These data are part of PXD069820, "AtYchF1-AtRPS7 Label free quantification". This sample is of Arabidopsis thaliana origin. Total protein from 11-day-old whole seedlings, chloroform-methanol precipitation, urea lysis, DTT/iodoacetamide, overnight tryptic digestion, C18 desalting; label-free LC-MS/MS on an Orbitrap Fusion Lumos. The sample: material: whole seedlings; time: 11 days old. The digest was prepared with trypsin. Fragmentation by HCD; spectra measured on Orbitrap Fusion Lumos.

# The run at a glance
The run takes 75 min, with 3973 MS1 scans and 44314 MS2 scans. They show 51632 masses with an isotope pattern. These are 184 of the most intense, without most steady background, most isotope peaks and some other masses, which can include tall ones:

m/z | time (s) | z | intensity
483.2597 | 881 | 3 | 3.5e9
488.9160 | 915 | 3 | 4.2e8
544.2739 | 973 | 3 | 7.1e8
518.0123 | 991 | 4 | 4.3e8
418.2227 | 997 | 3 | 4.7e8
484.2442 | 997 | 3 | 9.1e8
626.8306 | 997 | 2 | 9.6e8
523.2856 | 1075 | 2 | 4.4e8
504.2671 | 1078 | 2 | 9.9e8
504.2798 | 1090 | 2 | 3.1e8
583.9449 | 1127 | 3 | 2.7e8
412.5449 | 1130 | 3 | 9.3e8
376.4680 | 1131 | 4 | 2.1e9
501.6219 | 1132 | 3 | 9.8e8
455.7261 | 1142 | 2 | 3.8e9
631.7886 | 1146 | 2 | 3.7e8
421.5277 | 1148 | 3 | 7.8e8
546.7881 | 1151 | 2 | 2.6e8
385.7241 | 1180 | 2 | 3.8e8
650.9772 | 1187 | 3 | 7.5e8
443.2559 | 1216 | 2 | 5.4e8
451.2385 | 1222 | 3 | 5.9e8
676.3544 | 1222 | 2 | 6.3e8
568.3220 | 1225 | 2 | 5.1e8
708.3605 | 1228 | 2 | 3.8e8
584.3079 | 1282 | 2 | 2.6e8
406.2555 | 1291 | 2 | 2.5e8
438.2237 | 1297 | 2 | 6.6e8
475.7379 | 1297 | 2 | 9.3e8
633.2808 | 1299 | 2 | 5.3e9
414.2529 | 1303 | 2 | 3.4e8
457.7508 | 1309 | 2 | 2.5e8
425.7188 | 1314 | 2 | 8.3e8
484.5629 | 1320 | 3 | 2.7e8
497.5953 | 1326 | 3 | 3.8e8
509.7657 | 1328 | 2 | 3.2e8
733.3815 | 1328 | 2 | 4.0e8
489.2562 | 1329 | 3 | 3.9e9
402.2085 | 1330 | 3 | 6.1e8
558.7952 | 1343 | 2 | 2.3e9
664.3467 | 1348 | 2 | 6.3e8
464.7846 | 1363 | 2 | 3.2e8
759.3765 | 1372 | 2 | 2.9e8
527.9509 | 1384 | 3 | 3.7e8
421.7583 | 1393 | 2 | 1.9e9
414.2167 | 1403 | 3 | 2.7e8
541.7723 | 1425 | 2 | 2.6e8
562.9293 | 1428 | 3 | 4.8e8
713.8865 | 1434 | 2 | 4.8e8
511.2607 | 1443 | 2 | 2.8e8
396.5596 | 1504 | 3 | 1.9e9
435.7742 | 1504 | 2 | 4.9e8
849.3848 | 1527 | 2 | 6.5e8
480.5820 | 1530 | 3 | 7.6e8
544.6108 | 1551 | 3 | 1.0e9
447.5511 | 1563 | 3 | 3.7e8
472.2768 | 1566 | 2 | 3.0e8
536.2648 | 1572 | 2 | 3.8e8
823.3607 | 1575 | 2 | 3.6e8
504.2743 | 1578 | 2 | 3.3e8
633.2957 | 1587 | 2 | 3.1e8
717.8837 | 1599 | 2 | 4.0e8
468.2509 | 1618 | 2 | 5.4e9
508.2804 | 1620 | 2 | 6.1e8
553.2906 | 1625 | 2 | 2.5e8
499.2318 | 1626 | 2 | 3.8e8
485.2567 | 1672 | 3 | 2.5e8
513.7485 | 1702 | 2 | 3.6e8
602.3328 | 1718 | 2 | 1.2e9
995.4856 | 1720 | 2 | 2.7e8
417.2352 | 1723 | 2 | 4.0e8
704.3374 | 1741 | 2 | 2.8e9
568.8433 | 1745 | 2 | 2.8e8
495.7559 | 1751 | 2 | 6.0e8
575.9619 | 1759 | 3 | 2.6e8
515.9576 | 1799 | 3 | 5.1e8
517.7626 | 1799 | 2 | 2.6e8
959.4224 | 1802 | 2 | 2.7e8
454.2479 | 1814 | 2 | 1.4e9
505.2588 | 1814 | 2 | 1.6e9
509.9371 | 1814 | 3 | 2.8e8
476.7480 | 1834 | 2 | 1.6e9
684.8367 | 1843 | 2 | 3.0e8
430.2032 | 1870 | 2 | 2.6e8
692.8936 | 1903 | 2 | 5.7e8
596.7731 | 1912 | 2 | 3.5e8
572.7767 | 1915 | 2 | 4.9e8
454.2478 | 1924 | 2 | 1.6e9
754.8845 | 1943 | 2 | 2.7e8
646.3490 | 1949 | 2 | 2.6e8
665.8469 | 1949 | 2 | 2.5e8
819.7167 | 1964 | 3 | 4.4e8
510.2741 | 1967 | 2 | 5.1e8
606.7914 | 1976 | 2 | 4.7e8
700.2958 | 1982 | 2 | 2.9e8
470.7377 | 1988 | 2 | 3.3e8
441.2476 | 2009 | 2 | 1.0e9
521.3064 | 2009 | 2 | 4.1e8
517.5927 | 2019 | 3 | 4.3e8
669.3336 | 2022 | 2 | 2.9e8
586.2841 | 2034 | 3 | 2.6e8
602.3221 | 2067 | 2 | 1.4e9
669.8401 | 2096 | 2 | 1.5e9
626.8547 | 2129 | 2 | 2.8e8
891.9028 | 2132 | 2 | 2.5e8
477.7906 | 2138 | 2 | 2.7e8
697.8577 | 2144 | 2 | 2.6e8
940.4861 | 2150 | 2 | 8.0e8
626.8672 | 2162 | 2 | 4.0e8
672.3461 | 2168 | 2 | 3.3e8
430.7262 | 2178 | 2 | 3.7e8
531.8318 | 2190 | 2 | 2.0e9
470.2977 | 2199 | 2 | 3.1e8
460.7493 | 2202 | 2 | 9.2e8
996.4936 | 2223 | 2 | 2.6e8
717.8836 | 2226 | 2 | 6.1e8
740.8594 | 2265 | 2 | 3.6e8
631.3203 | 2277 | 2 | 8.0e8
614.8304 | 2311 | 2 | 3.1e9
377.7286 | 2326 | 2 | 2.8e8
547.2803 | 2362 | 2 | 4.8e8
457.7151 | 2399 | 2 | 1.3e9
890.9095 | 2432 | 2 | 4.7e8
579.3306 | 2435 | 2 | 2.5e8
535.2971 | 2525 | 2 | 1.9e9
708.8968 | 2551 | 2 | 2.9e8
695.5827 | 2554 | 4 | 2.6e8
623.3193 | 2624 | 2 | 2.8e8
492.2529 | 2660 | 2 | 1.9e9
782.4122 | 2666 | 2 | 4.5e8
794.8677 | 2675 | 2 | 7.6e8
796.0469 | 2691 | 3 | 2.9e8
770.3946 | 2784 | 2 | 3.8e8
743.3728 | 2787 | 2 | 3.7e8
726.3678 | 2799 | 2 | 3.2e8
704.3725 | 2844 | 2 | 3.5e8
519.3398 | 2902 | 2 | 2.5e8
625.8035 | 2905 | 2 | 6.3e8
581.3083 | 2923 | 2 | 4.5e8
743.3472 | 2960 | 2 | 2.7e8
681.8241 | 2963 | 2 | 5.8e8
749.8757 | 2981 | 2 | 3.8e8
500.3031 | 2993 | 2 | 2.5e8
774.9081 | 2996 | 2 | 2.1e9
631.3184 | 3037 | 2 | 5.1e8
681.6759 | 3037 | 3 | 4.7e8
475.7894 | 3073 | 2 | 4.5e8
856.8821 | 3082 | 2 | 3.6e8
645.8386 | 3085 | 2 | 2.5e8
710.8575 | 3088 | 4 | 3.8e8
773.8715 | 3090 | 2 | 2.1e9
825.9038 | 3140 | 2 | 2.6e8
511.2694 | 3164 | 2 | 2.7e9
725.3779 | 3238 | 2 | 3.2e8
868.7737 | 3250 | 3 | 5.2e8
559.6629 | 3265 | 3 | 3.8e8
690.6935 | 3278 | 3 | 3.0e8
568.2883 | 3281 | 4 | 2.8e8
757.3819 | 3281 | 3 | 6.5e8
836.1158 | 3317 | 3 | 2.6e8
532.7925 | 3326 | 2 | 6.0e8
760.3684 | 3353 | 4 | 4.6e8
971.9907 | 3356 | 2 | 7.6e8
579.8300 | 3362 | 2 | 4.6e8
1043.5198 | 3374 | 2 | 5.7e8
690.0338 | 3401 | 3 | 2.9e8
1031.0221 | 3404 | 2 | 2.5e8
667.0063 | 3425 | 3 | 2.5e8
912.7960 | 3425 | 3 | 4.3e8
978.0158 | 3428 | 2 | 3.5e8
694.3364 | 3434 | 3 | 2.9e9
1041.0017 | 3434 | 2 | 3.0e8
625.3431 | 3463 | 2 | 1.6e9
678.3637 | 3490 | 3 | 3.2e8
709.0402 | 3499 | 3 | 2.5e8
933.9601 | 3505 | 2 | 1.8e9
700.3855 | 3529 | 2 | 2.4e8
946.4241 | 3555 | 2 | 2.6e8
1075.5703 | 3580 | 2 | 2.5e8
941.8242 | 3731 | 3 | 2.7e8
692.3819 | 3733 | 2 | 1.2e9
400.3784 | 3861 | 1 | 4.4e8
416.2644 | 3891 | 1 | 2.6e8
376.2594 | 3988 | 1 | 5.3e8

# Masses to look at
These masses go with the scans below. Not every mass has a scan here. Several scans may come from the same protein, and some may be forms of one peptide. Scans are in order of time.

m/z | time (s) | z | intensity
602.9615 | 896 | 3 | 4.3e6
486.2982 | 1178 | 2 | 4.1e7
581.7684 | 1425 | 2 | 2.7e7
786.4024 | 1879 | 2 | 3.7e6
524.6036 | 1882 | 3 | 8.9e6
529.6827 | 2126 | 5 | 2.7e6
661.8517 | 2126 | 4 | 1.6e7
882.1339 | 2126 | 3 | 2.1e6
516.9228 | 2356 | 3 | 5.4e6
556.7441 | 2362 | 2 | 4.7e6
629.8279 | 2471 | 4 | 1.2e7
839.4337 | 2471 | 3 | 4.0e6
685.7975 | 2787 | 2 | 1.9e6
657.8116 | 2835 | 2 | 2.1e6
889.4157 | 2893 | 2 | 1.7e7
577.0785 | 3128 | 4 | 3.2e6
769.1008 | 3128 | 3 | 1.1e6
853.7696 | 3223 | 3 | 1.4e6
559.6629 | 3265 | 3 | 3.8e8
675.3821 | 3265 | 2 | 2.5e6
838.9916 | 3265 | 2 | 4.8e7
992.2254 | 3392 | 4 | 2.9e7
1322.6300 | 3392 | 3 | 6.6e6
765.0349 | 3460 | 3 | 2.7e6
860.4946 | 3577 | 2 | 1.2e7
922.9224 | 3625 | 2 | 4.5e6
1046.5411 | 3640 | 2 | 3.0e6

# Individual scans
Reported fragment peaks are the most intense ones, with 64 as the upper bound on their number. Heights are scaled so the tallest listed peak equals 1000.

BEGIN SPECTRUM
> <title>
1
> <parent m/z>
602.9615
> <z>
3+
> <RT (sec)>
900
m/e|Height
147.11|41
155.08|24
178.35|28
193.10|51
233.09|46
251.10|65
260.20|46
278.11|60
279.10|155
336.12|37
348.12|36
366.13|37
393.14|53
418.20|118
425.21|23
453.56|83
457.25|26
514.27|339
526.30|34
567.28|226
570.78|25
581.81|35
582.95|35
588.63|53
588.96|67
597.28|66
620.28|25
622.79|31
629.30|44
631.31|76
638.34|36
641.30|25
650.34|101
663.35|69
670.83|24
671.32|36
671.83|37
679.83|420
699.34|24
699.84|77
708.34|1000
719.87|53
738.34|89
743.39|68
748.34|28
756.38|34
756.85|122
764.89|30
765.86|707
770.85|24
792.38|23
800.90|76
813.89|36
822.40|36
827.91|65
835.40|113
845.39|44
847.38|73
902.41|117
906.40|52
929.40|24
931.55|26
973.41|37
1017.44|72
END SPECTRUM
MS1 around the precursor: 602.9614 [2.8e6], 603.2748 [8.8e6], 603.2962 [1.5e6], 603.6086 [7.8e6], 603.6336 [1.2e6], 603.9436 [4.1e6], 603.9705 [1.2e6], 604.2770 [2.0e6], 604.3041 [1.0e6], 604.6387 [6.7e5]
Ions assigned: none made
Putative IDs: unknown

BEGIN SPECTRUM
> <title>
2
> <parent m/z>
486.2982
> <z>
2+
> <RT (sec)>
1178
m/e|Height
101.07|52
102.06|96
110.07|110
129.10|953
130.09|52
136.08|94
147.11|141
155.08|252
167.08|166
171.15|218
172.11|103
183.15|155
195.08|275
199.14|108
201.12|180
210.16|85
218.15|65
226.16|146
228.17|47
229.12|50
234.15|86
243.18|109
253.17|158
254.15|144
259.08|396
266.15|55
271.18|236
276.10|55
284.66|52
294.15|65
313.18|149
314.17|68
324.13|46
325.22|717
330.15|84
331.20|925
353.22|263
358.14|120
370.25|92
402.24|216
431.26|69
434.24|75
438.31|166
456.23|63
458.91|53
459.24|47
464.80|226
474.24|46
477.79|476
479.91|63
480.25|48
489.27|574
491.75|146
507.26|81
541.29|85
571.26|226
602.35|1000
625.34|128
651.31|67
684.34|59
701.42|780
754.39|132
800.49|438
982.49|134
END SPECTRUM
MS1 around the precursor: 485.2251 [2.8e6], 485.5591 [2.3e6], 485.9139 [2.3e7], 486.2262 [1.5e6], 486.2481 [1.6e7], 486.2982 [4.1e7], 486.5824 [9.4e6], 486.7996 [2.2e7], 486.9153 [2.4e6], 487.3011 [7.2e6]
Ions assigned:
- y1-H2O, 129.10
- y1-NH3, 130.09
- y1, 147.11
- internal VV-CO, 171.15
- b1, 172.11
- internal VV, 199.14
- internal IS, 201.12
- y2, 234.15
- a2, 243.18
- b2-H2O, 253.17
- b2-NH3, 254.15
- b2, 271.18
- y3-NH3, 314.17
- y3, 331.20
- b3-NH3, 353.22
- b3, 370.25
- y4, 402.24
- prec-NH3++, 477.79
- y5, 489.27
- y6, 602.35
- y7, 701.42
- y8, 800.49
Putative IDs:
#1 (+43.01)-KVVISAPSK	90%
Source protein: Glyceraldehyde-3-phosphate dehydrogenase GAPC2, cytosolic (GAPC2, Q9FX54) (or a close relative)

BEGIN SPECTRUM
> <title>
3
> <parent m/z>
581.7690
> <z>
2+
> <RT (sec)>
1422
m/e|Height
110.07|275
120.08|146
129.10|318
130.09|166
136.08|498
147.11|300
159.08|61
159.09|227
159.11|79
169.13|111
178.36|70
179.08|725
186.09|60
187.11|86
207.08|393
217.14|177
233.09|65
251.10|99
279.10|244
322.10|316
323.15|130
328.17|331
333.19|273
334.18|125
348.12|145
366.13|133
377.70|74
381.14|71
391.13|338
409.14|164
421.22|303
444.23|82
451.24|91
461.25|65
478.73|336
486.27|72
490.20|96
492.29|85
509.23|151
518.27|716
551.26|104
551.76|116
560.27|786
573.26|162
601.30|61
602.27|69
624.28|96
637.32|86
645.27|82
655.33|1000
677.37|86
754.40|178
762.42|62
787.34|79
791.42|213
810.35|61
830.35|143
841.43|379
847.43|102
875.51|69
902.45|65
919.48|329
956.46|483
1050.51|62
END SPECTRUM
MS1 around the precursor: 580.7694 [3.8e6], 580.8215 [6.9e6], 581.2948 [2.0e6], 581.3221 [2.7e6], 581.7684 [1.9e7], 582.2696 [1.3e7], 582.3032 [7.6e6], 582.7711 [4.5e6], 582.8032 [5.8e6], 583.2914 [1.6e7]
Ions assigned:
- immonium H, 110.07
- y1-H2O, 129.10
- y1-NH3, 130.09
- immonium Y, 136.08
- y1, 147.11
- immonium W, 159.09
- internal SV-CO, 159.11
- a1, 179.08
- internal GQ, 186.09
- internal SV, 187.11
- b1, 207.08
- b2, 322.10
- internal HGQ, 323.15
- y5++, 328.17
- y2, 333.19
- y6++, 377.70
- a3, 381.14
- b3-H2O, 391.13
- b3, 409.14
- y7++, 421.22
- y3-NH3, 444.23
- y3, 461.25
- y8++, 478.73
- b4-H2O, 490.20
- y4, 518.27
- prec-NH3++, 573.26
- b5, 645.27
- y5, 655.33
- y6, 754.40
- b7, 830.35
- y7, 841.43
- y8, 956.46
Putative IDs:
#1 (+43.01)-YDSVHGQWK	90%
Source protein: Glyceraldehyde-3-phosphate dehydrogenase GAPC2, cytosolic (GAPC2, Q9FX54) (or a close relative)

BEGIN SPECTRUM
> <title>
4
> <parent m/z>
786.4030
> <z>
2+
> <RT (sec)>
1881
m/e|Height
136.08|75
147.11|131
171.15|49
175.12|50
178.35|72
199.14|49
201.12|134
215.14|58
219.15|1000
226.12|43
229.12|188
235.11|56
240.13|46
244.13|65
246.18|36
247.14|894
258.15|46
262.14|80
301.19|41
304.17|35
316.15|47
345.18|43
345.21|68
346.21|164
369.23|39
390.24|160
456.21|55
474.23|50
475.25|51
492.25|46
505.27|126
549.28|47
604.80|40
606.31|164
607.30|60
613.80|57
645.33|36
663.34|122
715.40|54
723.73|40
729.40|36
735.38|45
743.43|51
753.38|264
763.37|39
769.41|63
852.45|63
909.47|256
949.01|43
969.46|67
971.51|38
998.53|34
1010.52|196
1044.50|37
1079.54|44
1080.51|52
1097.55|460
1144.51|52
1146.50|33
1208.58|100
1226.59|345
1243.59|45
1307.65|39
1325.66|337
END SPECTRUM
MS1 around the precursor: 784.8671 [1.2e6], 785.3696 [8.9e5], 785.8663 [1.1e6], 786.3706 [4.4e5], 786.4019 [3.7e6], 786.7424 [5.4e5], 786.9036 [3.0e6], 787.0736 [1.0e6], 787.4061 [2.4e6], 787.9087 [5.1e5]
Ions assigned:
- y1, 147.11
- internal VV-CO, 171.15
- internal VV, 199.14
- internal VE-CO, 201.12
- a2, 219.15
- internal VE, 229.12
- internal TGV-H2O, 240.13
- y2-H2O, 244.13
- b2, 247.14
- internal TGV, 258.15
- y2, 262.14
- internal GVF, 304.17
- internal VES, 316.15
- internal TDK, 345.18
- b3, 346.21
- y3, 390.24
- b4, 475.25
- internal FTDK, 492.25
- y4, 505.27
- y10++, 549.28
- y11-H2O++, 604.80
- y5, 606.31
- y11++, 613.80
- b6-H2O, 645.33
- b6, 663.34
- y6-H2O, 735.38
- y6, 753.38
- y7, 852.45
- y8, 909.47
- y9, 1010.52
- y10-H2O, 1079.54
- y10, 1097.55
- y11-H2O, 1208.58
- y11, 1226.59
- y12-H2O, 1307.65
- y12, 1325.66
Putative IDs:
#1 FVVESTGVFTDKDK	99%
Source protein: Glyceraldehyde-3-phosphate dehydrogenase GAPC2, cytosolic (GAPC2, Q9FX54)

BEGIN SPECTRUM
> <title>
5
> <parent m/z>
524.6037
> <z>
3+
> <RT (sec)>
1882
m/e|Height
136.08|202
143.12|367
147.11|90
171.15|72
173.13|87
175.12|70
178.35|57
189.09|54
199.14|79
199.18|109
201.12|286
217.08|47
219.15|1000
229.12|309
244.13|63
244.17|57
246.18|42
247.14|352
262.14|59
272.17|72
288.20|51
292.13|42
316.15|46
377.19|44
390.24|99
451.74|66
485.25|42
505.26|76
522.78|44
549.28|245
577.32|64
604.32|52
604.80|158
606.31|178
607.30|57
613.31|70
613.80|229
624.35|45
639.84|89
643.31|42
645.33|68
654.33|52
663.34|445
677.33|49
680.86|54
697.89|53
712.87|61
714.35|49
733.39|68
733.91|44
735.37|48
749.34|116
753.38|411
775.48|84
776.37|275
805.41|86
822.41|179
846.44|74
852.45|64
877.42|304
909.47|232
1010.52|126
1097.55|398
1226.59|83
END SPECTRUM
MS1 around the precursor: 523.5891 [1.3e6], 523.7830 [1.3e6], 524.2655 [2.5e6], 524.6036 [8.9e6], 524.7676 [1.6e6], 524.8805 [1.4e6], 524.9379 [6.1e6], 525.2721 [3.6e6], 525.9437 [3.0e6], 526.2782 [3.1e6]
The same neutral mass as scan 4, in a different charge state and at about the same time. Shared peaks include that scan's y6, y7, y8, y9, y10, y10++, y11 and y11++.
Ions assigned:
- y1, 147.11
- internal VV-CO, 171.15
- internal ST, 189.09
- internal VV, 199.14
- internal VE-CO, 201.12
- internal ES, 217.08
- a2, 219.15
- internal VE, 229.12
- y2-H2O, 244.13
- b2, 247.14
- y2, 262.14
- internal VES, 316.15
- y6++, 377.19
- y3, 390.24
- y4, 505.26
- y10++, 549.28
- y11-H2O++, 604.80
- y5, 606.31
- y11++, 613.80
- b6-H2O, 645.33
- y12-H2O++, 654.33
- b6, 663.34
- y13++, 712.87
- y6-H2O, 735.37
- y6, 753.38
- y7, 852.45
- y8, 909.47
- y9, 1010.52
- y10, 1097.55
- y11, 1226.59
Putative IDs:
#1 FVVESTGVFTDKDK	99%
Source protein: Glyceraldehyde-3-phosphate dehydrogenase GAPC2, cytosolic (GAPC2, Q9FX54)

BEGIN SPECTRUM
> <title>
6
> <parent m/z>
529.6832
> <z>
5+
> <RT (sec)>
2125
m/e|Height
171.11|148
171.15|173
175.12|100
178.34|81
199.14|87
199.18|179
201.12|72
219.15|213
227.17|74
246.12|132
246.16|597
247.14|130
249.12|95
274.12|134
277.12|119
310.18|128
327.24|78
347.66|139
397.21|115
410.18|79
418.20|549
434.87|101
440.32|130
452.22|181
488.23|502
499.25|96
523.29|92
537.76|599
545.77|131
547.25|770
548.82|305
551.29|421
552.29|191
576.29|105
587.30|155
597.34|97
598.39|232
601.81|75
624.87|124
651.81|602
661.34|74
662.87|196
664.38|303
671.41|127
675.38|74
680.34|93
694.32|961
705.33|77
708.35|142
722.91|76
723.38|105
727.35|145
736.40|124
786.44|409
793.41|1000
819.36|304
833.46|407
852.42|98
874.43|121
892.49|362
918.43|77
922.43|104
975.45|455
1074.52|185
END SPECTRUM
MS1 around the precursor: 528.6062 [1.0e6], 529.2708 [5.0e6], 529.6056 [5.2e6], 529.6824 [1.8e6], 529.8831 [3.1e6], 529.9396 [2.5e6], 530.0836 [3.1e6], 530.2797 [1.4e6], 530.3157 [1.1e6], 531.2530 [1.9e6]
Ions assigned:
- y2, 310.18
- b3, 327.24
- y6++, 410.18
- b4, 440.32
- y8++, 488.23
- internal PSKDA, 499.25
- y9++, 537.76
- b11++, 548.82
- y10++, 587.30
- b6, 598.39
- b13++, 662.87
- y5, 705.33
- b14++, 736.40
- y6, 819.36
- y7, 918.43
- y8, 975.45
- y9, 1074.52
Putative IDs:
#1 KVVISAPSKDAPMFVVGVNEHEYK	99%
Source protein: Glyceraldehyde-3-phosphate dehydrogenase GAPC2, cytosolic (GAPC2, Q9FX54) (or a close relative)
Likely co-fragmented peptide: SVHGAVIEVFEGDAR (3+), giving y1 175.12, y2 246.16, y4 418.20, b5 452.22, y5 547.25, b6 551.29, b7 664.38, y6 694.32, b9 892.49, y8 922.43

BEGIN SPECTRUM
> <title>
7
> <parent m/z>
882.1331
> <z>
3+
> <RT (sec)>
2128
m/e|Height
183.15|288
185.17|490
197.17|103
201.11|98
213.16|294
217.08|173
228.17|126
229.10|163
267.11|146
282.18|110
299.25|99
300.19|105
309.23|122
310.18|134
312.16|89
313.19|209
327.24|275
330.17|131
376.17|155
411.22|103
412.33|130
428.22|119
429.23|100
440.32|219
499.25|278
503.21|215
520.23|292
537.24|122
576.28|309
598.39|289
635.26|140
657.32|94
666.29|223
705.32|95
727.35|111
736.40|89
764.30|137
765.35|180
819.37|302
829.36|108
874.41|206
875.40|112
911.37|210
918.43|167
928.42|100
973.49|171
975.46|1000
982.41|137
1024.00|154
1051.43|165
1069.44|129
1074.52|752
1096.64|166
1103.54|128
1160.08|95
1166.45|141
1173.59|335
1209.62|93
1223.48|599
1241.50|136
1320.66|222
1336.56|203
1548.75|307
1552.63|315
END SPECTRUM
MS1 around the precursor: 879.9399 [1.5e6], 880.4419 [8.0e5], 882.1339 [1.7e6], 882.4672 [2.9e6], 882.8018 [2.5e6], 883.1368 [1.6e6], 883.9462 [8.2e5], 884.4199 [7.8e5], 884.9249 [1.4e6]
The same neutral mass as scan 6, in a different charge state and at about the same time. The peaks in common include that scan's b6, b14++, y2, y5, y6, y7, y8 and y9.
Ions assigned:
- b2, 228.17
- internal VIS-H2O, 282.18
- a3, 299.25
- internal VIS, 300.19
- b3-H2O, 309.23
- y2, 310.18
- internal PSK, 313.19
- b3, 327.24
- internal PMF, 376.17
- a4, 412.33
- internal PSKD, 428.22
- b4, 440.32
- internal PSKDA, 499.25
- y4, 576.28
- b6, 598.39
- y5, 705.32
- b14++, 736.40
- y6, 819.37
- y7, 918.43
- y8, 975.46
- y18++, 1024.00
- y9, 1074.52
- b11, 1096.64
- y10, 1173.59
- y11, 1320.66
- y13, 1548.75
Putative IDs:
#1 KVVISAPSKDAPMFVVGVNEHEYK	99%
Source protein: Glyceraldehyde-3-phosphate dehydrogenase GAPC2, cytosolic (GAPC2, Q9FX54) (or a close relative)

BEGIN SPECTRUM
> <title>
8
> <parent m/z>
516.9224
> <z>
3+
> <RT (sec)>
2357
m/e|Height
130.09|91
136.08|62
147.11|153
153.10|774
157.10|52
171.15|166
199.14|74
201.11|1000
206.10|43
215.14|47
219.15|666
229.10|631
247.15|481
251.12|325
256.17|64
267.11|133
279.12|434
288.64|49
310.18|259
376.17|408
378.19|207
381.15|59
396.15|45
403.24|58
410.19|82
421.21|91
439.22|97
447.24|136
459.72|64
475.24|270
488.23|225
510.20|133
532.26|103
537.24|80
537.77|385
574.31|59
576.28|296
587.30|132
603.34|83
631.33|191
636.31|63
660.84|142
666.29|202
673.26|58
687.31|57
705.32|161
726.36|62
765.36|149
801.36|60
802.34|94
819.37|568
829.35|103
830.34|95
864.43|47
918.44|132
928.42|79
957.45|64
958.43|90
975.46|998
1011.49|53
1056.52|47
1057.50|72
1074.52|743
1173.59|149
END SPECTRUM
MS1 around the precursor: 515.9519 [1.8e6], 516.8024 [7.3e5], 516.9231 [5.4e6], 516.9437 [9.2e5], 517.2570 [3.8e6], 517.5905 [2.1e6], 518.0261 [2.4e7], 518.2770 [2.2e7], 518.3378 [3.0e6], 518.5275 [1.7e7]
Relative to scan 7, the neutral mass is about 1095.63 Da lighter. Recurring here: scan 7's y2, y4, y5, y6, y7, y8, y9 and y10.
Ions assigned:
- y1-NH3, 130.09
- immonium Y, 136.08
- y1, 147.11
- internal VG, 157.10
- internal VV-CO, 171.15
- internal VV, 199.14
- a2, 201.11
- internal FV-CO, 219.15
- b2, 229.10
- internal FV, 247.15
- internal MF-CO, 251.12
- internal VVG, 256.17
- internal EH, 267.11
- internal MF, 279.12
- y4++, 288.64
- y2, 310.18
- b3, 376.17
- internal MFV, 378.19
- internal NEH, 381.15
- internal EHE, 396.15
- internal FVVG, 403.24
- y6++, 410.19
- y3-H2O, 421.21
- y3, 439.22
- a4, 447.24
- y7++, 459.72
- b4, 475.24
- y8++, 488.23
- internal NEHE, 510.20
- y9++, 537.77
- b5, 574.31
- y4, 576.28
- y10++, 587.30
- a6, 603.34
- b6, 631.33
- y11++, 660.84
- y5-H2O, 687.31
- y5, 705.32
- y12++, 726.36
- y6-H2O, 801.36
- y6-NH3, 802.34
- y6, 819.37
- y7, 918.44
- y8-H2O, 957.45
- y8-NH3, 958.43
- y8, 975.46
- y9-H2O, 1056.52
- y9-NH3, 1057.50
- y9, 1074.52
- y10, 1173.59
Putative IDs:
#1 PMFVVGVNEHEYK	99%
Source protein: Glyceraldehyde-3-phosphate dehydrogenase GAPC2, cytosolic (GAPC2, Q9FX54) (or a close relative)

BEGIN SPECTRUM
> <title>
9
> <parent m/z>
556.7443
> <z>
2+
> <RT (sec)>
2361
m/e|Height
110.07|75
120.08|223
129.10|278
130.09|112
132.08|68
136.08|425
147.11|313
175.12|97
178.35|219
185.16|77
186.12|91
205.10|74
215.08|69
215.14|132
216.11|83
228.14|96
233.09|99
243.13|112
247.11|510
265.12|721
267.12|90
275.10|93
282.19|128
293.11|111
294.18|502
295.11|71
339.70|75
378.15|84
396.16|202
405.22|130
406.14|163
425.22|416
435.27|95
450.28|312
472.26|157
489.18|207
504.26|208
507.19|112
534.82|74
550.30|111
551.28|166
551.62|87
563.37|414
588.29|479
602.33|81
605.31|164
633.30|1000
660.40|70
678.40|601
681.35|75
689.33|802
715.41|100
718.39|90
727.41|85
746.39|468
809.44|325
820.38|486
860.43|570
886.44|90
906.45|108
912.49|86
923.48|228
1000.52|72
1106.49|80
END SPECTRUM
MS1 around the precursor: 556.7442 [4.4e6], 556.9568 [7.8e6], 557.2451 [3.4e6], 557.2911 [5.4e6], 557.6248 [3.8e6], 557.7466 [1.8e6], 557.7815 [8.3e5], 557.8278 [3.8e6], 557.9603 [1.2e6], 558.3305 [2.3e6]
Ions assigned:
- immonium F, 120.08
- y1-H2O, 129.10
- y1-NH3, 130.09
- immonium Y, 136.08
- y1, 147.11
- a2, 265.12
- b2-H2O, 275.10
- b2, 293.11
- y2, 294.18
- a3, 396.16
- b3-H2O, 406.14
- y3, 425.22
- b4-H2O, 507.19
- y4, 588.29
- y5, 689.33
- y6, 820.38
Putative IDs:
#1 EYMTYMFK	99%
Source protein: Glyceraldehyde-3-phosphate dehydrogenase GAPC2, cytosolic (GAPC2, Q9FX54) (or a close relative)

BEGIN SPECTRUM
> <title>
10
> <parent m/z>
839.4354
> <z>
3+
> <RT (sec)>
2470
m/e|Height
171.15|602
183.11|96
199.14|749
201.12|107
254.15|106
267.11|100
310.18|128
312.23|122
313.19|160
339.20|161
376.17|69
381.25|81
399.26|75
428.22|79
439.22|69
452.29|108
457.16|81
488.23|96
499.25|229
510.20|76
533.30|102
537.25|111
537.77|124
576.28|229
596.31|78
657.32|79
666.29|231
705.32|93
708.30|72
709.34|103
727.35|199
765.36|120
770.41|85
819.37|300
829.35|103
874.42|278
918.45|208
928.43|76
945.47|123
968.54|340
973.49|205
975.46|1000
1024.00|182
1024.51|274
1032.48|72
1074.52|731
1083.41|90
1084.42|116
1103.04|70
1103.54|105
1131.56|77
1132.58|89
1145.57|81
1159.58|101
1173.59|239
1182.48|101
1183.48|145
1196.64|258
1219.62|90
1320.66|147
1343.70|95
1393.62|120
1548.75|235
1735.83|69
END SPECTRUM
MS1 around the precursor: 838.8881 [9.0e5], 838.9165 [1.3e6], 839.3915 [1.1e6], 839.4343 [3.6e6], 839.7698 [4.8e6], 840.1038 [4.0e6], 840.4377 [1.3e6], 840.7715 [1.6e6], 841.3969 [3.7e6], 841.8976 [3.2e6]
Relative to scan 7, the neutral mass is about 128.09 Da lighter. Shared peaks include scan 7's y5, y6, y8, y9, y10, y11, y13 and y18++. Shifted by that mass: that scan's b3 to 199.14 (b2 here), b4 to 312.23 (b3 here), b11 to 968.54 (b10 here).
Ions assigned:
- a2, 171.15
- internal IS-H2O, 183.11
- b2, 199.14
- internal IS, 201.12
- internal EH, 267.11
- y2, 310.18
- b3, 312.23
- internal PSK, 313.19
- internal PMF, 376.17
- b4-H2O, 381.25
- b4, 399.26
- internal PSKD, 428.22
- y3, 439.22
- b5-H2O, 452.29
- y8++, 488.23
- internal PSKDA, 499.25
- internal NEHE, 510.20
- b11++, 533.30
- y9++, 537.77
- y4, 576.28
- internal PSKDAP, 596.31
- y5, 705.32
- y6, 819.37
- b10, 968.54
- y8, 975.46
- y18++, 1024.00
- y18++ isotope, 1024.51
- y9, 1074.52
- y20++, 1103.04
- y20++ isotope, 1103.54
- y21++, 1159.58
- y10, 1173.59
- b12, 1196.64
- y11, 1320.66
- b13, 1343.70
- y13, 1548.75
Putative IDs:
#1 VVISAPSKDAPMFVVGVNEHEYK	99%
Source protein: Glyceraldehyde-3-phosphate dehydrogenase GAPC2, cytosolic (GAPC2, Q9FX54) (or a close relative)

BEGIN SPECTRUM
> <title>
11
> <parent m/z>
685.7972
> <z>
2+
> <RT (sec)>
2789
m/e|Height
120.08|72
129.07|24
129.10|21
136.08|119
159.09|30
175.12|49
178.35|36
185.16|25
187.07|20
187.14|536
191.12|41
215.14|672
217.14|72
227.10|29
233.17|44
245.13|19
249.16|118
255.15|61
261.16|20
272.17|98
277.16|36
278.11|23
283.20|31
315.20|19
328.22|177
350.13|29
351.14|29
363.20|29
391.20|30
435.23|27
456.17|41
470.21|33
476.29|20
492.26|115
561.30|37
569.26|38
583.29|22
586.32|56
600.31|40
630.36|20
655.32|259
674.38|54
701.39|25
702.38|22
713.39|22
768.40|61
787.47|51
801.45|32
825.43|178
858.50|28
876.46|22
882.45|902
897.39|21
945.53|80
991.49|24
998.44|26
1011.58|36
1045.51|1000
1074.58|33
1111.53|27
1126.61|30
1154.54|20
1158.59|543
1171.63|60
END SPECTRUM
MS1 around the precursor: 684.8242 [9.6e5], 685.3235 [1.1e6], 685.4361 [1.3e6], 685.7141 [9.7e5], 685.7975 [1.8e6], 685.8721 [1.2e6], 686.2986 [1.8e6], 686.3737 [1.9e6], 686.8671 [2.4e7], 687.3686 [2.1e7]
Ions assigned:
- immonium W, 159.09
- y2-H2O, 187.07
- b4, 456.17
- b5, 569.26
- y9-H2O, 897.39
Putative IDs:
#1 NPEDIPWGEAGAD	30%
Source protein: Glyceraldehyde-3-phosphate dehydrogenase GAPC2, cytosolic (GAPC2, Q9FX54), if the peptide is right

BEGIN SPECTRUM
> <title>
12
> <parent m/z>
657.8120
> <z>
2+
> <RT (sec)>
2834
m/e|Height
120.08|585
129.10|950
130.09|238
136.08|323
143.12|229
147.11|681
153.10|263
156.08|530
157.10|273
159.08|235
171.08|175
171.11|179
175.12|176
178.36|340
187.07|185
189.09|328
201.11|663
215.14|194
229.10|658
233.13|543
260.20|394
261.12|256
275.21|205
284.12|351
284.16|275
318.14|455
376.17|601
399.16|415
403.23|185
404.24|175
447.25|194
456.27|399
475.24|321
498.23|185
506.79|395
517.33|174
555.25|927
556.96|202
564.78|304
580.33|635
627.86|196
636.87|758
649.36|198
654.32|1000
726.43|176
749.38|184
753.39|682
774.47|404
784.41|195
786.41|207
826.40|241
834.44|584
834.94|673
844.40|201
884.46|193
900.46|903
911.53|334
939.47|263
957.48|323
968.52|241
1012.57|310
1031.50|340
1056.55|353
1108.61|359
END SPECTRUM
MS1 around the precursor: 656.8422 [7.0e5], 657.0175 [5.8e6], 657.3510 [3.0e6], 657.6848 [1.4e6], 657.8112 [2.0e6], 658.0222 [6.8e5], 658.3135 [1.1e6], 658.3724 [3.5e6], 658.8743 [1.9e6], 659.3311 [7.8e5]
Ions assigned:
- immonium F, 120.08
- y1, 156.08
- a2, 159.08
- b2, 187.07
- b3, 284.12
- internal PMF, 376.17
- y3, 399.16
- internal FVVG, 403.23
- internal PMFV, 475.24
- y4, 498.23
- y5, 555.25
- y10++, 564.78
- y6, 654.32
- y7, 753.39
- y8, 900.46
- y9, 1031.50
Putative IDs:
#1 DAPMFVVGVNEH	99%
Source protein: Glyceraldehyde-3-phosphate dehydrogenase GAPC2, cytosolic (GAPC2, Q9FX54) (or a close relative)

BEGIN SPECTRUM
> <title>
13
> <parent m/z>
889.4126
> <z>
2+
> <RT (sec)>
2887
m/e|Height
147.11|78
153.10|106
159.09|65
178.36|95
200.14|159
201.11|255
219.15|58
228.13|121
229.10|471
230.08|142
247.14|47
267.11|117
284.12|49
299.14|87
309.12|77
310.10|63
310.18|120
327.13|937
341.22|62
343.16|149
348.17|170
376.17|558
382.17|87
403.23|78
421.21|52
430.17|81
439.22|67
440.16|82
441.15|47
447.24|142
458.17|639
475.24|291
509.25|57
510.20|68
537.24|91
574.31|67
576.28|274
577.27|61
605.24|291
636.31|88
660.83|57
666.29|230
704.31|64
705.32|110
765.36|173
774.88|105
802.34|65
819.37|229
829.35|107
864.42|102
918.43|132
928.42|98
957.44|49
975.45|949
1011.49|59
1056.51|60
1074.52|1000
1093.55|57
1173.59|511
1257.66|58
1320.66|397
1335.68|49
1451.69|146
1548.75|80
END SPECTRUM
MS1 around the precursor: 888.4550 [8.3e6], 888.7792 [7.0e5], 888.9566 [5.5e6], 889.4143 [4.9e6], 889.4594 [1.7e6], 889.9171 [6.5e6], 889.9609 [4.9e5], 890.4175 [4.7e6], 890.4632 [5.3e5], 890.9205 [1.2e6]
Relative to scan 8, the neutral mass is about 229.07 Da heavier. The peaks in common include scan 8's y4, y5, y6, y7, y8, y9, y10 and y11++. Shifted by that mass: scan 8's b2 to 458.17 (b4 here), b3 to 605.24 (b5 here), b4 to 704.31 (b6 here).
Ions assigned:
- y1, 147.11
- internal PM-CO, 201.11
- internal FV-CO, 219.15
- internal PM, 229.10
- b2, 230.08
- internal FV, 247.14
- internal EH, 267.11
- a3, 299.14
- b3-H2O, 309.12
- y2, 310.18
- b3, 327.13
- internal VNE, 343.16
- internal PMF, 376.17
- internal FVVG, 403.23
- y3-H2O, 421.21
- a4, 430.17
- y3, 439.22
- b4-H2O, 440.16
- b4, 458.17
- internal PMFV, 475.24
- internal NEHE, 510.20
- internal PMFVV, 574.31
- y4, 576.28
- b5, 605.24
- y11++, 660.83
- b6, 704.31
- y5, 705.32
- y13++, 774.88
- y6-NH3, 802.34
- y6, 819.37
- y7, 918.43
- y8-H2O, 957.44
- y8, 975.45
- y9-H2O, 1056.51
- y9, 1074.52
- y10, 1173.59
- y11, 1320.66
- y12, 1451.69
- y13, 1548.75
Putative IDs:
#1 (+43.01)-DAPMFVVGVNEHEYK	85%
Source protein: Glyceraldehyde-3-phosphate dehydrogenase GAPC2, cytosolic (GAPC2, Q9FX54) (or a close relative)

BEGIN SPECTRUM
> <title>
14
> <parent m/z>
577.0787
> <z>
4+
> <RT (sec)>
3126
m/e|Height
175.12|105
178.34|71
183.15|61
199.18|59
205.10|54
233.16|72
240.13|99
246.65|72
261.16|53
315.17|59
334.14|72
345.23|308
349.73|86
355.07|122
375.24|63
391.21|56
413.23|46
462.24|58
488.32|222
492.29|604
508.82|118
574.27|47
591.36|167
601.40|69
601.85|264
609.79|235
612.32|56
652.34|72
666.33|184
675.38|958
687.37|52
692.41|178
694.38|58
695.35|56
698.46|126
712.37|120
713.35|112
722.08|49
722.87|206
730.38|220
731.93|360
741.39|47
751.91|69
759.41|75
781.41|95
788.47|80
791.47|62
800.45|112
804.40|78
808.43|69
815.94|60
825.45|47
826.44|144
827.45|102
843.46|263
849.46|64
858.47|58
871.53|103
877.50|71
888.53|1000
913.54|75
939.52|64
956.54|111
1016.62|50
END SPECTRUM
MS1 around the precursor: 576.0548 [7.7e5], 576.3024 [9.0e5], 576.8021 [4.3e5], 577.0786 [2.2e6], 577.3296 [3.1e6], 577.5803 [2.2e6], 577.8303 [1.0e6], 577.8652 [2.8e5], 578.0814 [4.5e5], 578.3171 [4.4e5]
Ions assigned:
- y1, 175.12
- internal FG, 205.10
- internal LF-CO, 233.16
- y4++, 246.65
- internal LF, 261.16
- b5++, 315.17
- internal FGE, 334.14
- y3, 345.23
- b7-H2O++, 413.23
- internal FGEK, 462.24
- y4, 492.29
- y9++, 508.82
- y5, 591.36
- y11++, 601.85
- y12++, 675.38
- y6, 692.41
- b6-H2O, 712.37
- b6-NH3, 713.35
- b6, 730.38
- y13++, 731.93
- y14++, 788.47
- y7, 791.47
- b7-H2O, 825.45
- b7-NH3, 826.44
- b7, 843.46
- b15-NH3++, 849.46
- y8, 888.53
- b8-NH3, 939.52
- b8, 956.54
- y9, 1016.62
Putative IDs:
#1 VKDDK(+43.01)TLLFGEKPVTVFGIR	50%
#2 VK(+43.01)DDKTLLFGEKPVTVFGIR	25%
#3 (+43.01)-VKDDKTLLFGEKPVTVFGIR	15%
Same sequence; the site is what is uncertain.
Source protein: Glyceraldehyde-3-phosphate dehydrogenase GAPC2, cytosolic (GAPC2, Q9FX54)

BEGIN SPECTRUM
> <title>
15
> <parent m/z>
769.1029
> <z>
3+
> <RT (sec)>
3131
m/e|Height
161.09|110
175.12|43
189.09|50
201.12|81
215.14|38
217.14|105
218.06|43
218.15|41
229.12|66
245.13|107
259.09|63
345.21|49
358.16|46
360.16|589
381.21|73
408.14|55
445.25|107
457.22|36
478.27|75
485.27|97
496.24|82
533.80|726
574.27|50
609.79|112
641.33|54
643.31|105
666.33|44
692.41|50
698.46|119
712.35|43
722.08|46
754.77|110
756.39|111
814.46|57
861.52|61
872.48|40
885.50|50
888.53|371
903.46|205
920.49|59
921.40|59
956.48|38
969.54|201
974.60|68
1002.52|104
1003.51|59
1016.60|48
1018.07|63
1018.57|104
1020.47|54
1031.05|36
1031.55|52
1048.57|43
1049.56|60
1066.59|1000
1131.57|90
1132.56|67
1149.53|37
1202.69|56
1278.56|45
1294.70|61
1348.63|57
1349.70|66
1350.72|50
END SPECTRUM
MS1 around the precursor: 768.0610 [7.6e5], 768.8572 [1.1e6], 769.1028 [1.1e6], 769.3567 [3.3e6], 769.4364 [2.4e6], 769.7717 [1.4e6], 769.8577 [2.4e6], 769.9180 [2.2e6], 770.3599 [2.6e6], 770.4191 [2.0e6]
Ions assigned: none made
Putative IDs: no confident match

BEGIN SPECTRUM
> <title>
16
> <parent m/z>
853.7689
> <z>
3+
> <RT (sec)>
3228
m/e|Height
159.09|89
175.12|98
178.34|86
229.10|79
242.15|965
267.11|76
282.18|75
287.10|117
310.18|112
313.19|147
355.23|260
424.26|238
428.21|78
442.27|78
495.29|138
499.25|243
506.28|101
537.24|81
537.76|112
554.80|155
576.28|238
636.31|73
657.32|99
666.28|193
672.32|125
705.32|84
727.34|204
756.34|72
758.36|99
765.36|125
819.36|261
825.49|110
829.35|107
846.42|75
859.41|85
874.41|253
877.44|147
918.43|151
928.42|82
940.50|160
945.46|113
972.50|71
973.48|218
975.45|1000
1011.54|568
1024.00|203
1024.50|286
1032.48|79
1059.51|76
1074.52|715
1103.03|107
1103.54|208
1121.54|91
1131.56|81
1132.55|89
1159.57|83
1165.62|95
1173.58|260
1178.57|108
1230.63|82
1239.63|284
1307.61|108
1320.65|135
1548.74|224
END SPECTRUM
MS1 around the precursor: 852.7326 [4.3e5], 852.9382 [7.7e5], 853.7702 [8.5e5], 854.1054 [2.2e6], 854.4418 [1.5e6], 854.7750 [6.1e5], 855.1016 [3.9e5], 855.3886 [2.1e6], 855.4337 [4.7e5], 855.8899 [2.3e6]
Against scan 10, the neutral mass is about 43.00 Da heavier. Shared peaks include that scan's y9, y9++, y10, y11, y13, y18++, y20++ and y21++. Shifted by that mass, divided by the ion's charge: that scan's b2 to 242.15, b3 to 355.23, b4 to 442.27, b10 to 1011.54, b11++ to 554.80.
Ions assigned:
- internal PM, 229.10
- b2, 242.15
- internal EH, 267.11
- y2, 310.18
- internal PSK, 313.19
- b3, 355.23
- b4-H2O, 424.26
- internal PSKD, 428.21
- b4, 442.27
- b5-H2O, 495.29
- internal PSKDA, 499.25
- b10++, 506.28
- y9++, 537.76
- b11++, 554.80
- y4, 576.28
- y5, 705.32
- y6, 819.36
- b8, 825.49
- y15-NH3++, 859.41
- y7, 918.43
- b9, 940.50
- y8, 975.45
- b10, 1011.54
- y18++, 1024.00
- y18++ isotope, 1024.50
- y19++, 1059.51
- y9, 1074.52
- y20++, 1103.03
- y20++ isotope, 1103.54
- y21++, 1159.57
- y10, 1173.58
- b12, 1239.63
- y11, 1320.65
- y13, 1548.74
Putative IDs:
#1 (+43.01)-VVISAPSKDAPMFVVGVNEHEYK	80%
Source protein: Glyceraldehyde-3-phosphate dehydrogenase GAPC2, cytosolic (GAPC2, Q9FX54) (or a close relative), if the peptide is right

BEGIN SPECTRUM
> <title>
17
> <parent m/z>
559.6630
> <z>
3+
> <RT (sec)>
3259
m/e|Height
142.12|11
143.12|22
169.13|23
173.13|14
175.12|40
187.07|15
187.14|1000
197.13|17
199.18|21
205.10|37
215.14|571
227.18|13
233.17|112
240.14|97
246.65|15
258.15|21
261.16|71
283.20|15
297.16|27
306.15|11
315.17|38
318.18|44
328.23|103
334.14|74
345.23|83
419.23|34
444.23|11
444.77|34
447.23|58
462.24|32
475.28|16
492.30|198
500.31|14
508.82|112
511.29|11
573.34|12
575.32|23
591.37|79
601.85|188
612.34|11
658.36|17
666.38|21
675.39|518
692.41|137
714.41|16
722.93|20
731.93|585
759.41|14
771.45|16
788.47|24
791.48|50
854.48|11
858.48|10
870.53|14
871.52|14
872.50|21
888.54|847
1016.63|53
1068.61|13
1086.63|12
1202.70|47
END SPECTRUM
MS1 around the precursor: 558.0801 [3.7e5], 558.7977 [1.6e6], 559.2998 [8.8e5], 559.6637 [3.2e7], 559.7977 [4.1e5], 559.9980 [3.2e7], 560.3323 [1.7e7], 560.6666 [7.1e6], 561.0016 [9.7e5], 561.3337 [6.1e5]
Ions assigned:
- y1, 175.12
- internal GE, 187.07
- a2, 187.14
- b2-H2O, 197.13
- internal LL-CO, 199.18
- internal FG, 205.10
- b2, 215.14
- internal LL, 227.18
- internal LF-CO, 233.17
- internal EK-H2O, 240.14
- y4++, 246.65
- internal EK, 258.15
- internal LF, 261.16
- internal GEK-H2O, 297.16
- internal GEK, 315.17
- internal LFG, 318.18
- b3, 328.23
- internal FGE, 334.14
- y3, 345.23
- y8++, 444.77
- internal LFGE, 447.23
- internal FGEK, 462.24
- y4, 492.30
- y9-NH3++, 500.31
- y9++, 508.82
- y10++, 573.34
- y5, 591.37
- y11++, 601.85
- y12-H2O++, 666.38
- y12++, 675.39
- y6, 692.41
- y13-H2O++, 722.93
- y13++, 731.93
- b7-H2O, 771.45
- y14++, 788.47
- y7, 791.48
- y8-H2O, 870.53
- y8-NH3, 871.52
- y8, 888.54
- y9, 1016.63
- b10-H2O, 1068.61
- b10, 1086.63
- y11, 1202.70
Putative IDs:
#1 TLLFGEKPVTVFGIR	99%
Source protein: Glyceraldehyde-3-phosphate dehydrogenase GAPC2, cytosolic (GAPC2, Q9FX54) (or a close relative)

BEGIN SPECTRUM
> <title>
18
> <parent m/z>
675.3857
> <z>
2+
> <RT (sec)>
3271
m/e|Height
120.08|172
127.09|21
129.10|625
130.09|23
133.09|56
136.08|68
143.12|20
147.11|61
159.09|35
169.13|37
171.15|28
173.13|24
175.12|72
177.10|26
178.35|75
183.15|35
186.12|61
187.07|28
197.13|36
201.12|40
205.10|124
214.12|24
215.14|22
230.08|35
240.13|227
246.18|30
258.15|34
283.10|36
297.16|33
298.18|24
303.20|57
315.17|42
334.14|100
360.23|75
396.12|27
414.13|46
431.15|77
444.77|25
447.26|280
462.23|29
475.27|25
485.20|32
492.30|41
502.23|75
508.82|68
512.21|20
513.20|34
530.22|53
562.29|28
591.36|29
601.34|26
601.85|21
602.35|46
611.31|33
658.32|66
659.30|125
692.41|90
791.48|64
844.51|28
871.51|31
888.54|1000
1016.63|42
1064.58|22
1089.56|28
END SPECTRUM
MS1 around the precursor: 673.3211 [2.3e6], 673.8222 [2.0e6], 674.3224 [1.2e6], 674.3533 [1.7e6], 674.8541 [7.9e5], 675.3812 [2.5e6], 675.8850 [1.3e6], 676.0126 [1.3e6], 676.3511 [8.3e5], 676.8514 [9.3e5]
Relative to scan 17, the neutral mass is about 327.21 Da lighter. The two peak together, so the shorter may have broken off the longer in the ion source. Shared peaks include scan 17's y5, y6, y7, y8, y8++, y9, y9++ and y11++.
Ions assigned:
- immonium F, 120.08
- y1, 175.12
- a2, 177.10
- b2, 205.10
- internal GEK-H2O, 297.16
- internal PVT, 298.18
- internal GEK, 315.17
- b3, 334.14
- y8++, 444.77
- b4, 462.23
- y4-NH3, 475.27
- y4, 492.30
- y9++, 508.82
- y5, 591.36
- internal PVTVFG, 601.34
- y11++, 601.85
- y6, 692.41
- y7, 791.48
- y8-NH3, 871.51
- y8, 888.54
- y9, 1016.63
Putative IDs:
#1 FGEKPVTVFGIR	99%
Source protein: Glyceraldehyde-3-phosphate dehydrogenase GAPC2, cytosolic (GAPC2, Q9FX54) (or a close relative)

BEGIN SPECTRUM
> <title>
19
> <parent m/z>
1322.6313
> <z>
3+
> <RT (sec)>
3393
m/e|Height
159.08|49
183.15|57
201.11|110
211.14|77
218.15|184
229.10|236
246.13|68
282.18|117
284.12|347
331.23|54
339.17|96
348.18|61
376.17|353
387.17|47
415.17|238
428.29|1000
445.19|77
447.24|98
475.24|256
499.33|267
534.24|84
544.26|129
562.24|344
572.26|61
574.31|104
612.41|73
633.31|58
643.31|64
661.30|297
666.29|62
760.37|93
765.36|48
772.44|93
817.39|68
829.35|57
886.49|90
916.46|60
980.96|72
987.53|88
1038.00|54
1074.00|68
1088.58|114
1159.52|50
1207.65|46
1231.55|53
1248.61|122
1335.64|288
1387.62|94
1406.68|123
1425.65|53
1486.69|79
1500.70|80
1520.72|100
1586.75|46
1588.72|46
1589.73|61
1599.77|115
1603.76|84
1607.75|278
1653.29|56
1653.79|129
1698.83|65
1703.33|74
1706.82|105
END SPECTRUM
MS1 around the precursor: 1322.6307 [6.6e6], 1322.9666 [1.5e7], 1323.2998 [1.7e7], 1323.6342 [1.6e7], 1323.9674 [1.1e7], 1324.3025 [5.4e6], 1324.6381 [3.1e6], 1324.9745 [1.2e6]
Ions assigned:
- a2, 159.08
- internal PL-CO, 183.15
- internal PM-CO, 201.11
- internal PL, 211.14
- y2, 218.15
- internal PM, 229.10
- internal LAP, 282.18
- b3, 284.12
- y3, 331.23
- internal PMF, 376.17
- a4, 387.17
- b4, 415.17
- y4, 428.29
- internal PMFV, 475.24
- y5, 499.33
- a5, 534.24
- b5, 562.24
- internal PMFVV, 574.31
- y6, 612.41
- a6, 633.31
- b6, 661.30
- b7, 760.37
- y7, 772.44
- b8, 817.39
- y8, 886.49
- b9, 916.46
- y9, 987.53
- b19++, 1074.00
- y10, 1088.58
- y11, 1248.61
- y12, 1335.64
- y13, 1406.68
- b13, 1425.65
- y14, 1520.72
- b14, 1588.72
- b14 isotope, 1589.73
- y29++, 1603.76
- y15, 1607.75
- y30++, 1653.29
- y30++ isotope, 1653.79
- y16, 1706.82
Putative IDs:
#1 DAPMFVVGVNEHEYKSDLDIVSNASC(+57.02)TTNC(+57.02)LAPLAK	99%
Source protein: Glyceraldehyde-3-phosphate dehydrogenase GAPC2, cytosolic (GAPC2, Q9FX54) (or a close relative)

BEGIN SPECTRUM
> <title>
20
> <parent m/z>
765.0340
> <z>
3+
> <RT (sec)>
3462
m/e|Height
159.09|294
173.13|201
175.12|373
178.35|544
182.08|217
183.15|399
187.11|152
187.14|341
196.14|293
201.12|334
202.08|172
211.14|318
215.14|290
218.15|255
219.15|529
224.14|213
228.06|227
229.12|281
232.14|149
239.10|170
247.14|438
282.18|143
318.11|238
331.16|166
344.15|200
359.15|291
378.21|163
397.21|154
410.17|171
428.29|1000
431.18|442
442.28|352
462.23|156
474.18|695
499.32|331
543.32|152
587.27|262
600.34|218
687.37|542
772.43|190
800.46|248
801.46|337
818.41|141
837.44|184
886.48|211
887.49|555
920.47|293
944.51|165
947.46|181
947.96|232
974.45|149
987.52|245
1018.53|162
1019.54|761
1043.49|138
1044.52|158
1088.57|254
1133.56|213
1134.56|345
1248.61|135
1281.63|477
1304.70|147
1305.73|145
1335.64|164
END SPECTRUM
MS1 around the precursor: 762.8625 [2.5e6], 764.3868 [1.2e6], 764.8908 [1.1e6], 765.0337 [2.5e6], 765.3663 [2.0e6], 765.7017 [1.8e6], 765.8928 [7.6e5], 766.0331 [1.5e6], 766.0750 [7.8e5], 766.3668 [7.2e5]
Compared with scan 19, this peptide measures about 1672.79 Da lighter. The peaks in common include that scan's y4, y5, y7, y8, y9, y10, y11 and y12.
Ions assigned:
- y2-NH3, 201.12
- y2, 218.15
- b2-H2O, 228.06
- internal LAP, 282.18
- a3, 331.16
- internal DLD, 344.15
- b3, 359.15
- y7-NH3++, 378.21
- y4, 428.29
- b4, 474.18
- y5, 499.32
- b5, 587.27
- y7, 772.43
- y8, 886.48
- y9, 987.52
- y10, 1088.57
- y11, 1248.61
- y12, 1335.64
Putative IDs:
#1 (+43.01)-SDLDIVSNASC(+57.02)TTNC(+57.02)LAPLAK	90%
Source protein: Glyceraldehyde-3-phosphate dehydrogenase GAPC2, cytosolic (GAPC2, Q9FX54) (or a close relative)

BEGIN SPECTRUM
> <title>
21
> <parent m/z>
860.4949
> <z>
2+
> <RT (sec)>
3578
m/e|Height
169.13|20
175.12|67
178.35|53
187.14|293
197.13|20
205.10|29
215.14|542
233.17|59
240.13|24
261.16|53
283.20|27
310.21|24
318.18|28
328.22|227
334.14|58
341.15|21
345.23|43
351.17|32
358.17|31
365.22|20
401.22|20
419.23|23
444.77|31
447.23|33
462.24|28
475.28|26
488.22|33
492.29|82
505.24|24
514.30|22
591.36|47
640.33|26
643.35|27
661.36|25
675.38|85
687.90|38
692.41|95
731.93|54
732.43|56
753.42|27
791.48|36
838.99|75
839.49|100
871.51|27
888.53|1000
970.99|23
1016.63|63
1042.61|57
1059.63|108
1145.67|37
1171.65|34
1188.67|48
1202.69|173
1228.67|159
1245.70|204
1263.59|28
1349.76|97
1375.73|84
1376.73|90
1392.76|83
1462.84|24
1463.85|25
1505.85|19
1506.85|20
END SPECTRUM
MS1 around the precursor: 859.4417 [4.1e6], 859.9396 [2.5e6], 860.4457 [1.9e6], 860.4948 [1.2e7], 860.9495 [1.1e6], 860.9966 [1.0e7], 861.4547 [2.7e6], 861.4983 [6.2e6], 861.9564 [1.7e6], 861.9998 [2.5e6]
Relative to scan 17, this peptide measures about 43.01 Da heavier. Shared peaks include scan 17's y1, y3, y4, y5, y6, y7, y8 and y8++. Moved by the same mass: that scan's y9 to 1059.63, y11 to 1245.70.
Ions assigned:
- y1, 175.12
- a2, 187.14
- b2-H2O, 197.13
- internal FG, 205.10
- b2, 215.14
- internal LF-CO, 233.17
- internal LF, 261.16
- b3-H2O, 310.21
- internal LFG, 318.18
- b3, 328.22
- internal FGE, 334.14
- y3, 345.23
- internal GEK(+43.01), 358.17
- y8++, 444.77
- internal LFGE, 447.23
- y4, 492.29
- internal FGEK(+43.01), 505.24
- b5-H2O, 514.30
- y5, 591.36
- b6-H2O, 643.35
- b6, 661.36
- y6-NH3, 675.38
- y6, 692.41
- y7, 791.48
- y8-NH3, 871.51
- y8, 888.53
- y9-NH3, 1042.61
- y9, 1059.63
- y10-NH3, 1171.65
- y10, 1188.67
- y11, 1245.70
- y12, 1392.76
- y13, 1505.85
- y13 isotope, 1506.85
Putative IDs:
#1 TLLFGEK(+43.01)PVTVFGIR	90%
Source protein: Glyceraldehyde-3-phosphate dehydrogenase GAPC2, cytosolic (GAPC2, Q9FX54) (or a close relative)

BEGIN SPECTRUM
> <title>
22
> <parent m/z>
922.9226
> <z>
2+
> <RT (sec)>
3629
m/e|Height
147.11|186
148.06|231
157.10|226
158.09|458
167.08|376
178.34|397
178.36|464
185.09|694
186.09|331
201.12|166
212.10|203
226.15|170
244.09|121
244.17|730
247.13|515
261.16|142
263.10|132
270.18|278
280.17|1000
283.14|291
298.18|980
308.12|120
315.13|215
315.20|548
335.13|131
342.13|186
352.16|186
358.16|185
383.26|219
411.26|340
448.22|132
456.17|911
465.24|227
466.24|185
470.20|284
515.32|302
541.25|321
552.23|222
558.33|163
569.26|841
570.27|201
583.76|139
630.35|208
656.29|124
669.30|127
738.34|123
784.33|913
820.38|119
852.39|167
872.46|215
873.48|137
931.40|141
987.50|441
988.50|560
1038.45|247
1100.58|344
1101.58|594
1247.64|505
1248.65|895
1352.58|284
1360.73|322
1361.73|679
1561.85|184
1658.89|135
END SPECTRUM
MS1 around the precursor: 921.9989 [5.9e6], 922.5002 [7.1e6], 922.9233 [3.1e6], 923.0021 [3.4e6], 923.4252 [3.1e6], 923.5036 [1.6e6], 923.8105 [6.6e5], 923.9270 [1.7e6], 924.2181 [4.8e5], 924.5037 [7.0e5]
Ions assigned:
- y1, 148.06
- b2, 212.10
- y2, 247.13
- b4, 456.17
- b5-NH3, 552.23
- b5, 569.26
- b7, 852.39
- b9, 1038.45
- b13, 1352.58
Putative IDs:
#1 NPEDIPWGEAGADFVVE	99%
Source protein: Glyceraldehyde-3-phosphate dehydrogenase GAPC2, cytosolic (GAPC2, Q9FX54)

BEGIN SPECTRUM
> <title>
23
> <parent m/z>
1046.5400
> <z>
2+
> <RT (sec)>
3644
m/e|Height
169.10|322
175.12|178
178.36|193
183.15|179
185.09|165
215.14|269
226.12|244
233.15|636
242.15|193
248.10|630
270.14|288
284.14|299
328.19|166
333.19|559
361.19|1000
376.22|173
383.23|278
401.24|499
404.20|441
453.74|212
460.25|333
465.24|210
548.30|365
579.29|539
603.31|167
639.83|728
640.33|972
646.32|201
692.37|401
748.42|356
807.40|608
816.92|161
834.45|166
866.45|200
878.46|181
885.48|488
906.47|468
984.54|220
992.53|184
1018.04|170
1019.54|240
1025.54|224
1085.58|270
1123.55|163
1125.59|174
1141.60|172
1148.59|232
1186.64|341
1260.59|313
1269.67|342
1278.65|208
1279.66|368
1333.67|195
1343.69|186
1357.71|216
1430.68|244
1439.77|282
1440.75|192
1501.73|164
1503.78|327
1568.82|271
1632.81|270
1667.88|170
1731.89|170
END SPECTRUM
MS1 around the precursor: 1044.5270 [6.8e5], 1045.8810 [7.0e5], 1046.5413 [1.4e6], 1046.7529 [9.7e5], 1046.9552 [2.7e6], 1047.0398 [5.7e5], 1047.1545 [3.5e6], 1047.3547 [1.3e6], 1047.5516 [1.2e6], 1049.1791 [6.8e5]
Ions assigned:
- b2, 248.10
- a3, 333.19
- b3, 361.19
- y3, 376.22
- b4, 460.25
- y5, 548.30
- b6, 646.32
- y7, 748.42
- y15++, 816.92
- y16-CH4SO++, 834.45
- y16++, 866.45
- y8, 885.48
- y9, 984.54
- y10, 1085.58
- y11, 1186.64
- y12-CH4SO, 1269.67
- y12, 1333.67
- y14-CH4SO, 1439.77
- y14, 1503.78
- y15-CH4SO, 1568.82
- y15, 1632.81
- y16-CH4SO, 1667.88
- y16, 1731.89
Putative IDs:
#1 (+43.01)-FGIVEGLM(+15.99)TTVHSITATQK	80%
Source protein: Glyceraldehyde-3-phosphate dehydrogenase GAPC2, cytosolic (GAPC2, Q9FX54) (or a close relative), if the peptide is right

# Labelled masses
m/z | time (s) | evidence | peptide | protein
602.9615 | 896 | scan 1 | unknown | -
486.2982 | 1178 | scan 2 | (+43.01)-KVVISAPSK | GAPC2 (or a close relative)
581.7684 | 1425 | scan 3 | (+43.01)-YDSVHGQWK | GAPC2 (or a close relative)
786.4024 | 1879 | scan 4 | FVVESTGVFTDKDK | GAPC2
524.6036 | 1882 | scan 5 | FVVESTGVFTDKDK | GAPC2
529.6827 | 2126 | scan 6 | KVVISAPSKDAPMFVVGVNEHEYK | GAPC2 (or a close relative)
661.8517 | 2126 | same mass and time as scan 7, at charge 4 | KVVISAPSKDAPMFVVGVNEHEYK | GAPC2 (or a close relative)
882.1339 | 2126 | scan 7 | KVVISAPSKDAPMFVVGVNEHEYK | GAPC2 (or a close relative)
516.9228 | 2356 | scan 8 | PMFVVGVNEHEYK | GAPC2 (or a close relative)
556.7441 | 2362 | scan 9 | EYMTYMFK | GAPC2 (or a close relative)
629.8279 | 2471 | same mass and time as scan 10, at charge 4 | VVISAPSKDAPMFVVGVNEHEYK | GAPC2 (or a close relative)
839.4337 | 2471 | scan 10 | VVISAPSKDAPMFVVGVNEHEYK | GAPC2 (or a close relative)
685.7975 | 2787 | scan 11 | NPEDIPWGEAGAD (only a guess) | GAPC2, if the peptide is right
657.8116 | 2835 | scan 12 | DAPMFVVGVNEH | GAPC2 (or a close relative)
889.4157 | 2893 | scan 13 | (+43.01)-DAPMFVVGVNEHEYK | GAPC2 (or a close relative)
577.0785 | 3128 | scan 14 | VKDDK(+43.01)TLLFGEKPVTVFGIR (site uncertain) | GAPC2
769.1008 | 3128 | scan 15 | unknown | -
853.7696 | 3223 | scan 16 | (+43.01)-VVISAPSKDAPMFVVGVNEHEYK (uncertain) | GAPC2 (or a close relative), if the peptide is right
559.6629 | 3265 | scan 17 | TLLFGEKPVTVFGIR | GAPC2 (or a close relative)
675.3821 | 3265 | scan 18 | FGEKPVTVFGIR | GAPC2 (or a close relative)
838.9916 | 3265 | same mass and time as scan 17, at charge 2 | TLLFGEKPVTVFGIR | GAPC2 (or a close relative)
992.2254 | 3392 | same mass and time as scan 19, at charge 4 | DAPMFVVGVNEHEYKSDLDIVSNASC(+57.02)TTNC(+57.02)LAPLAK | GAPC2 (or a close relative)
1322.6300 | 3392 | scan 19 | DAPMFVVGVNEHEYKSDLDIVSNASC(+57.02)TTNC(+57.02)LAPLAK | GAPC2 (or a close relative)
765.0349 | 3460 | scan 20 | (+43.01)-SDLDIVSNASC(+57.02)TTNC(+57.02)LAPLAK | GAPC2 (or a close relative)
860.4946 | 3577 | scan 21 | TLLFGEK(+43.01)PVTVFGIR | GAPC2 (or a close relative)
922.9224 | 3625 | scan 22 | NPEDIPWGEAGADFVVE | GAPC2
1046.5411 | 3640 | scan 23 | (+43.01)-FGIVEGLM(+15.99)TTVHSITATQK (uncertain) | GAPC2 (or a close relative), if the peptide is right

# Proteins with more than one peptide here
- Scans 2, 3, 4, 5, 6, 7, 8, 9, 10, 12, 13, 14, 17, 18, 19, 20, 21 and 22: 15 peptides of Glyceraldehyde-3-phosphate dehydrogenase GAPC2, cytosolic (GAPC2, Q9FX54). These scans cover residues 43-59, 65-111 and 122-166 of its 338 residues. 12 of the peptides could also come from a close relative. Scans 11, 16 and 23 may belong here too.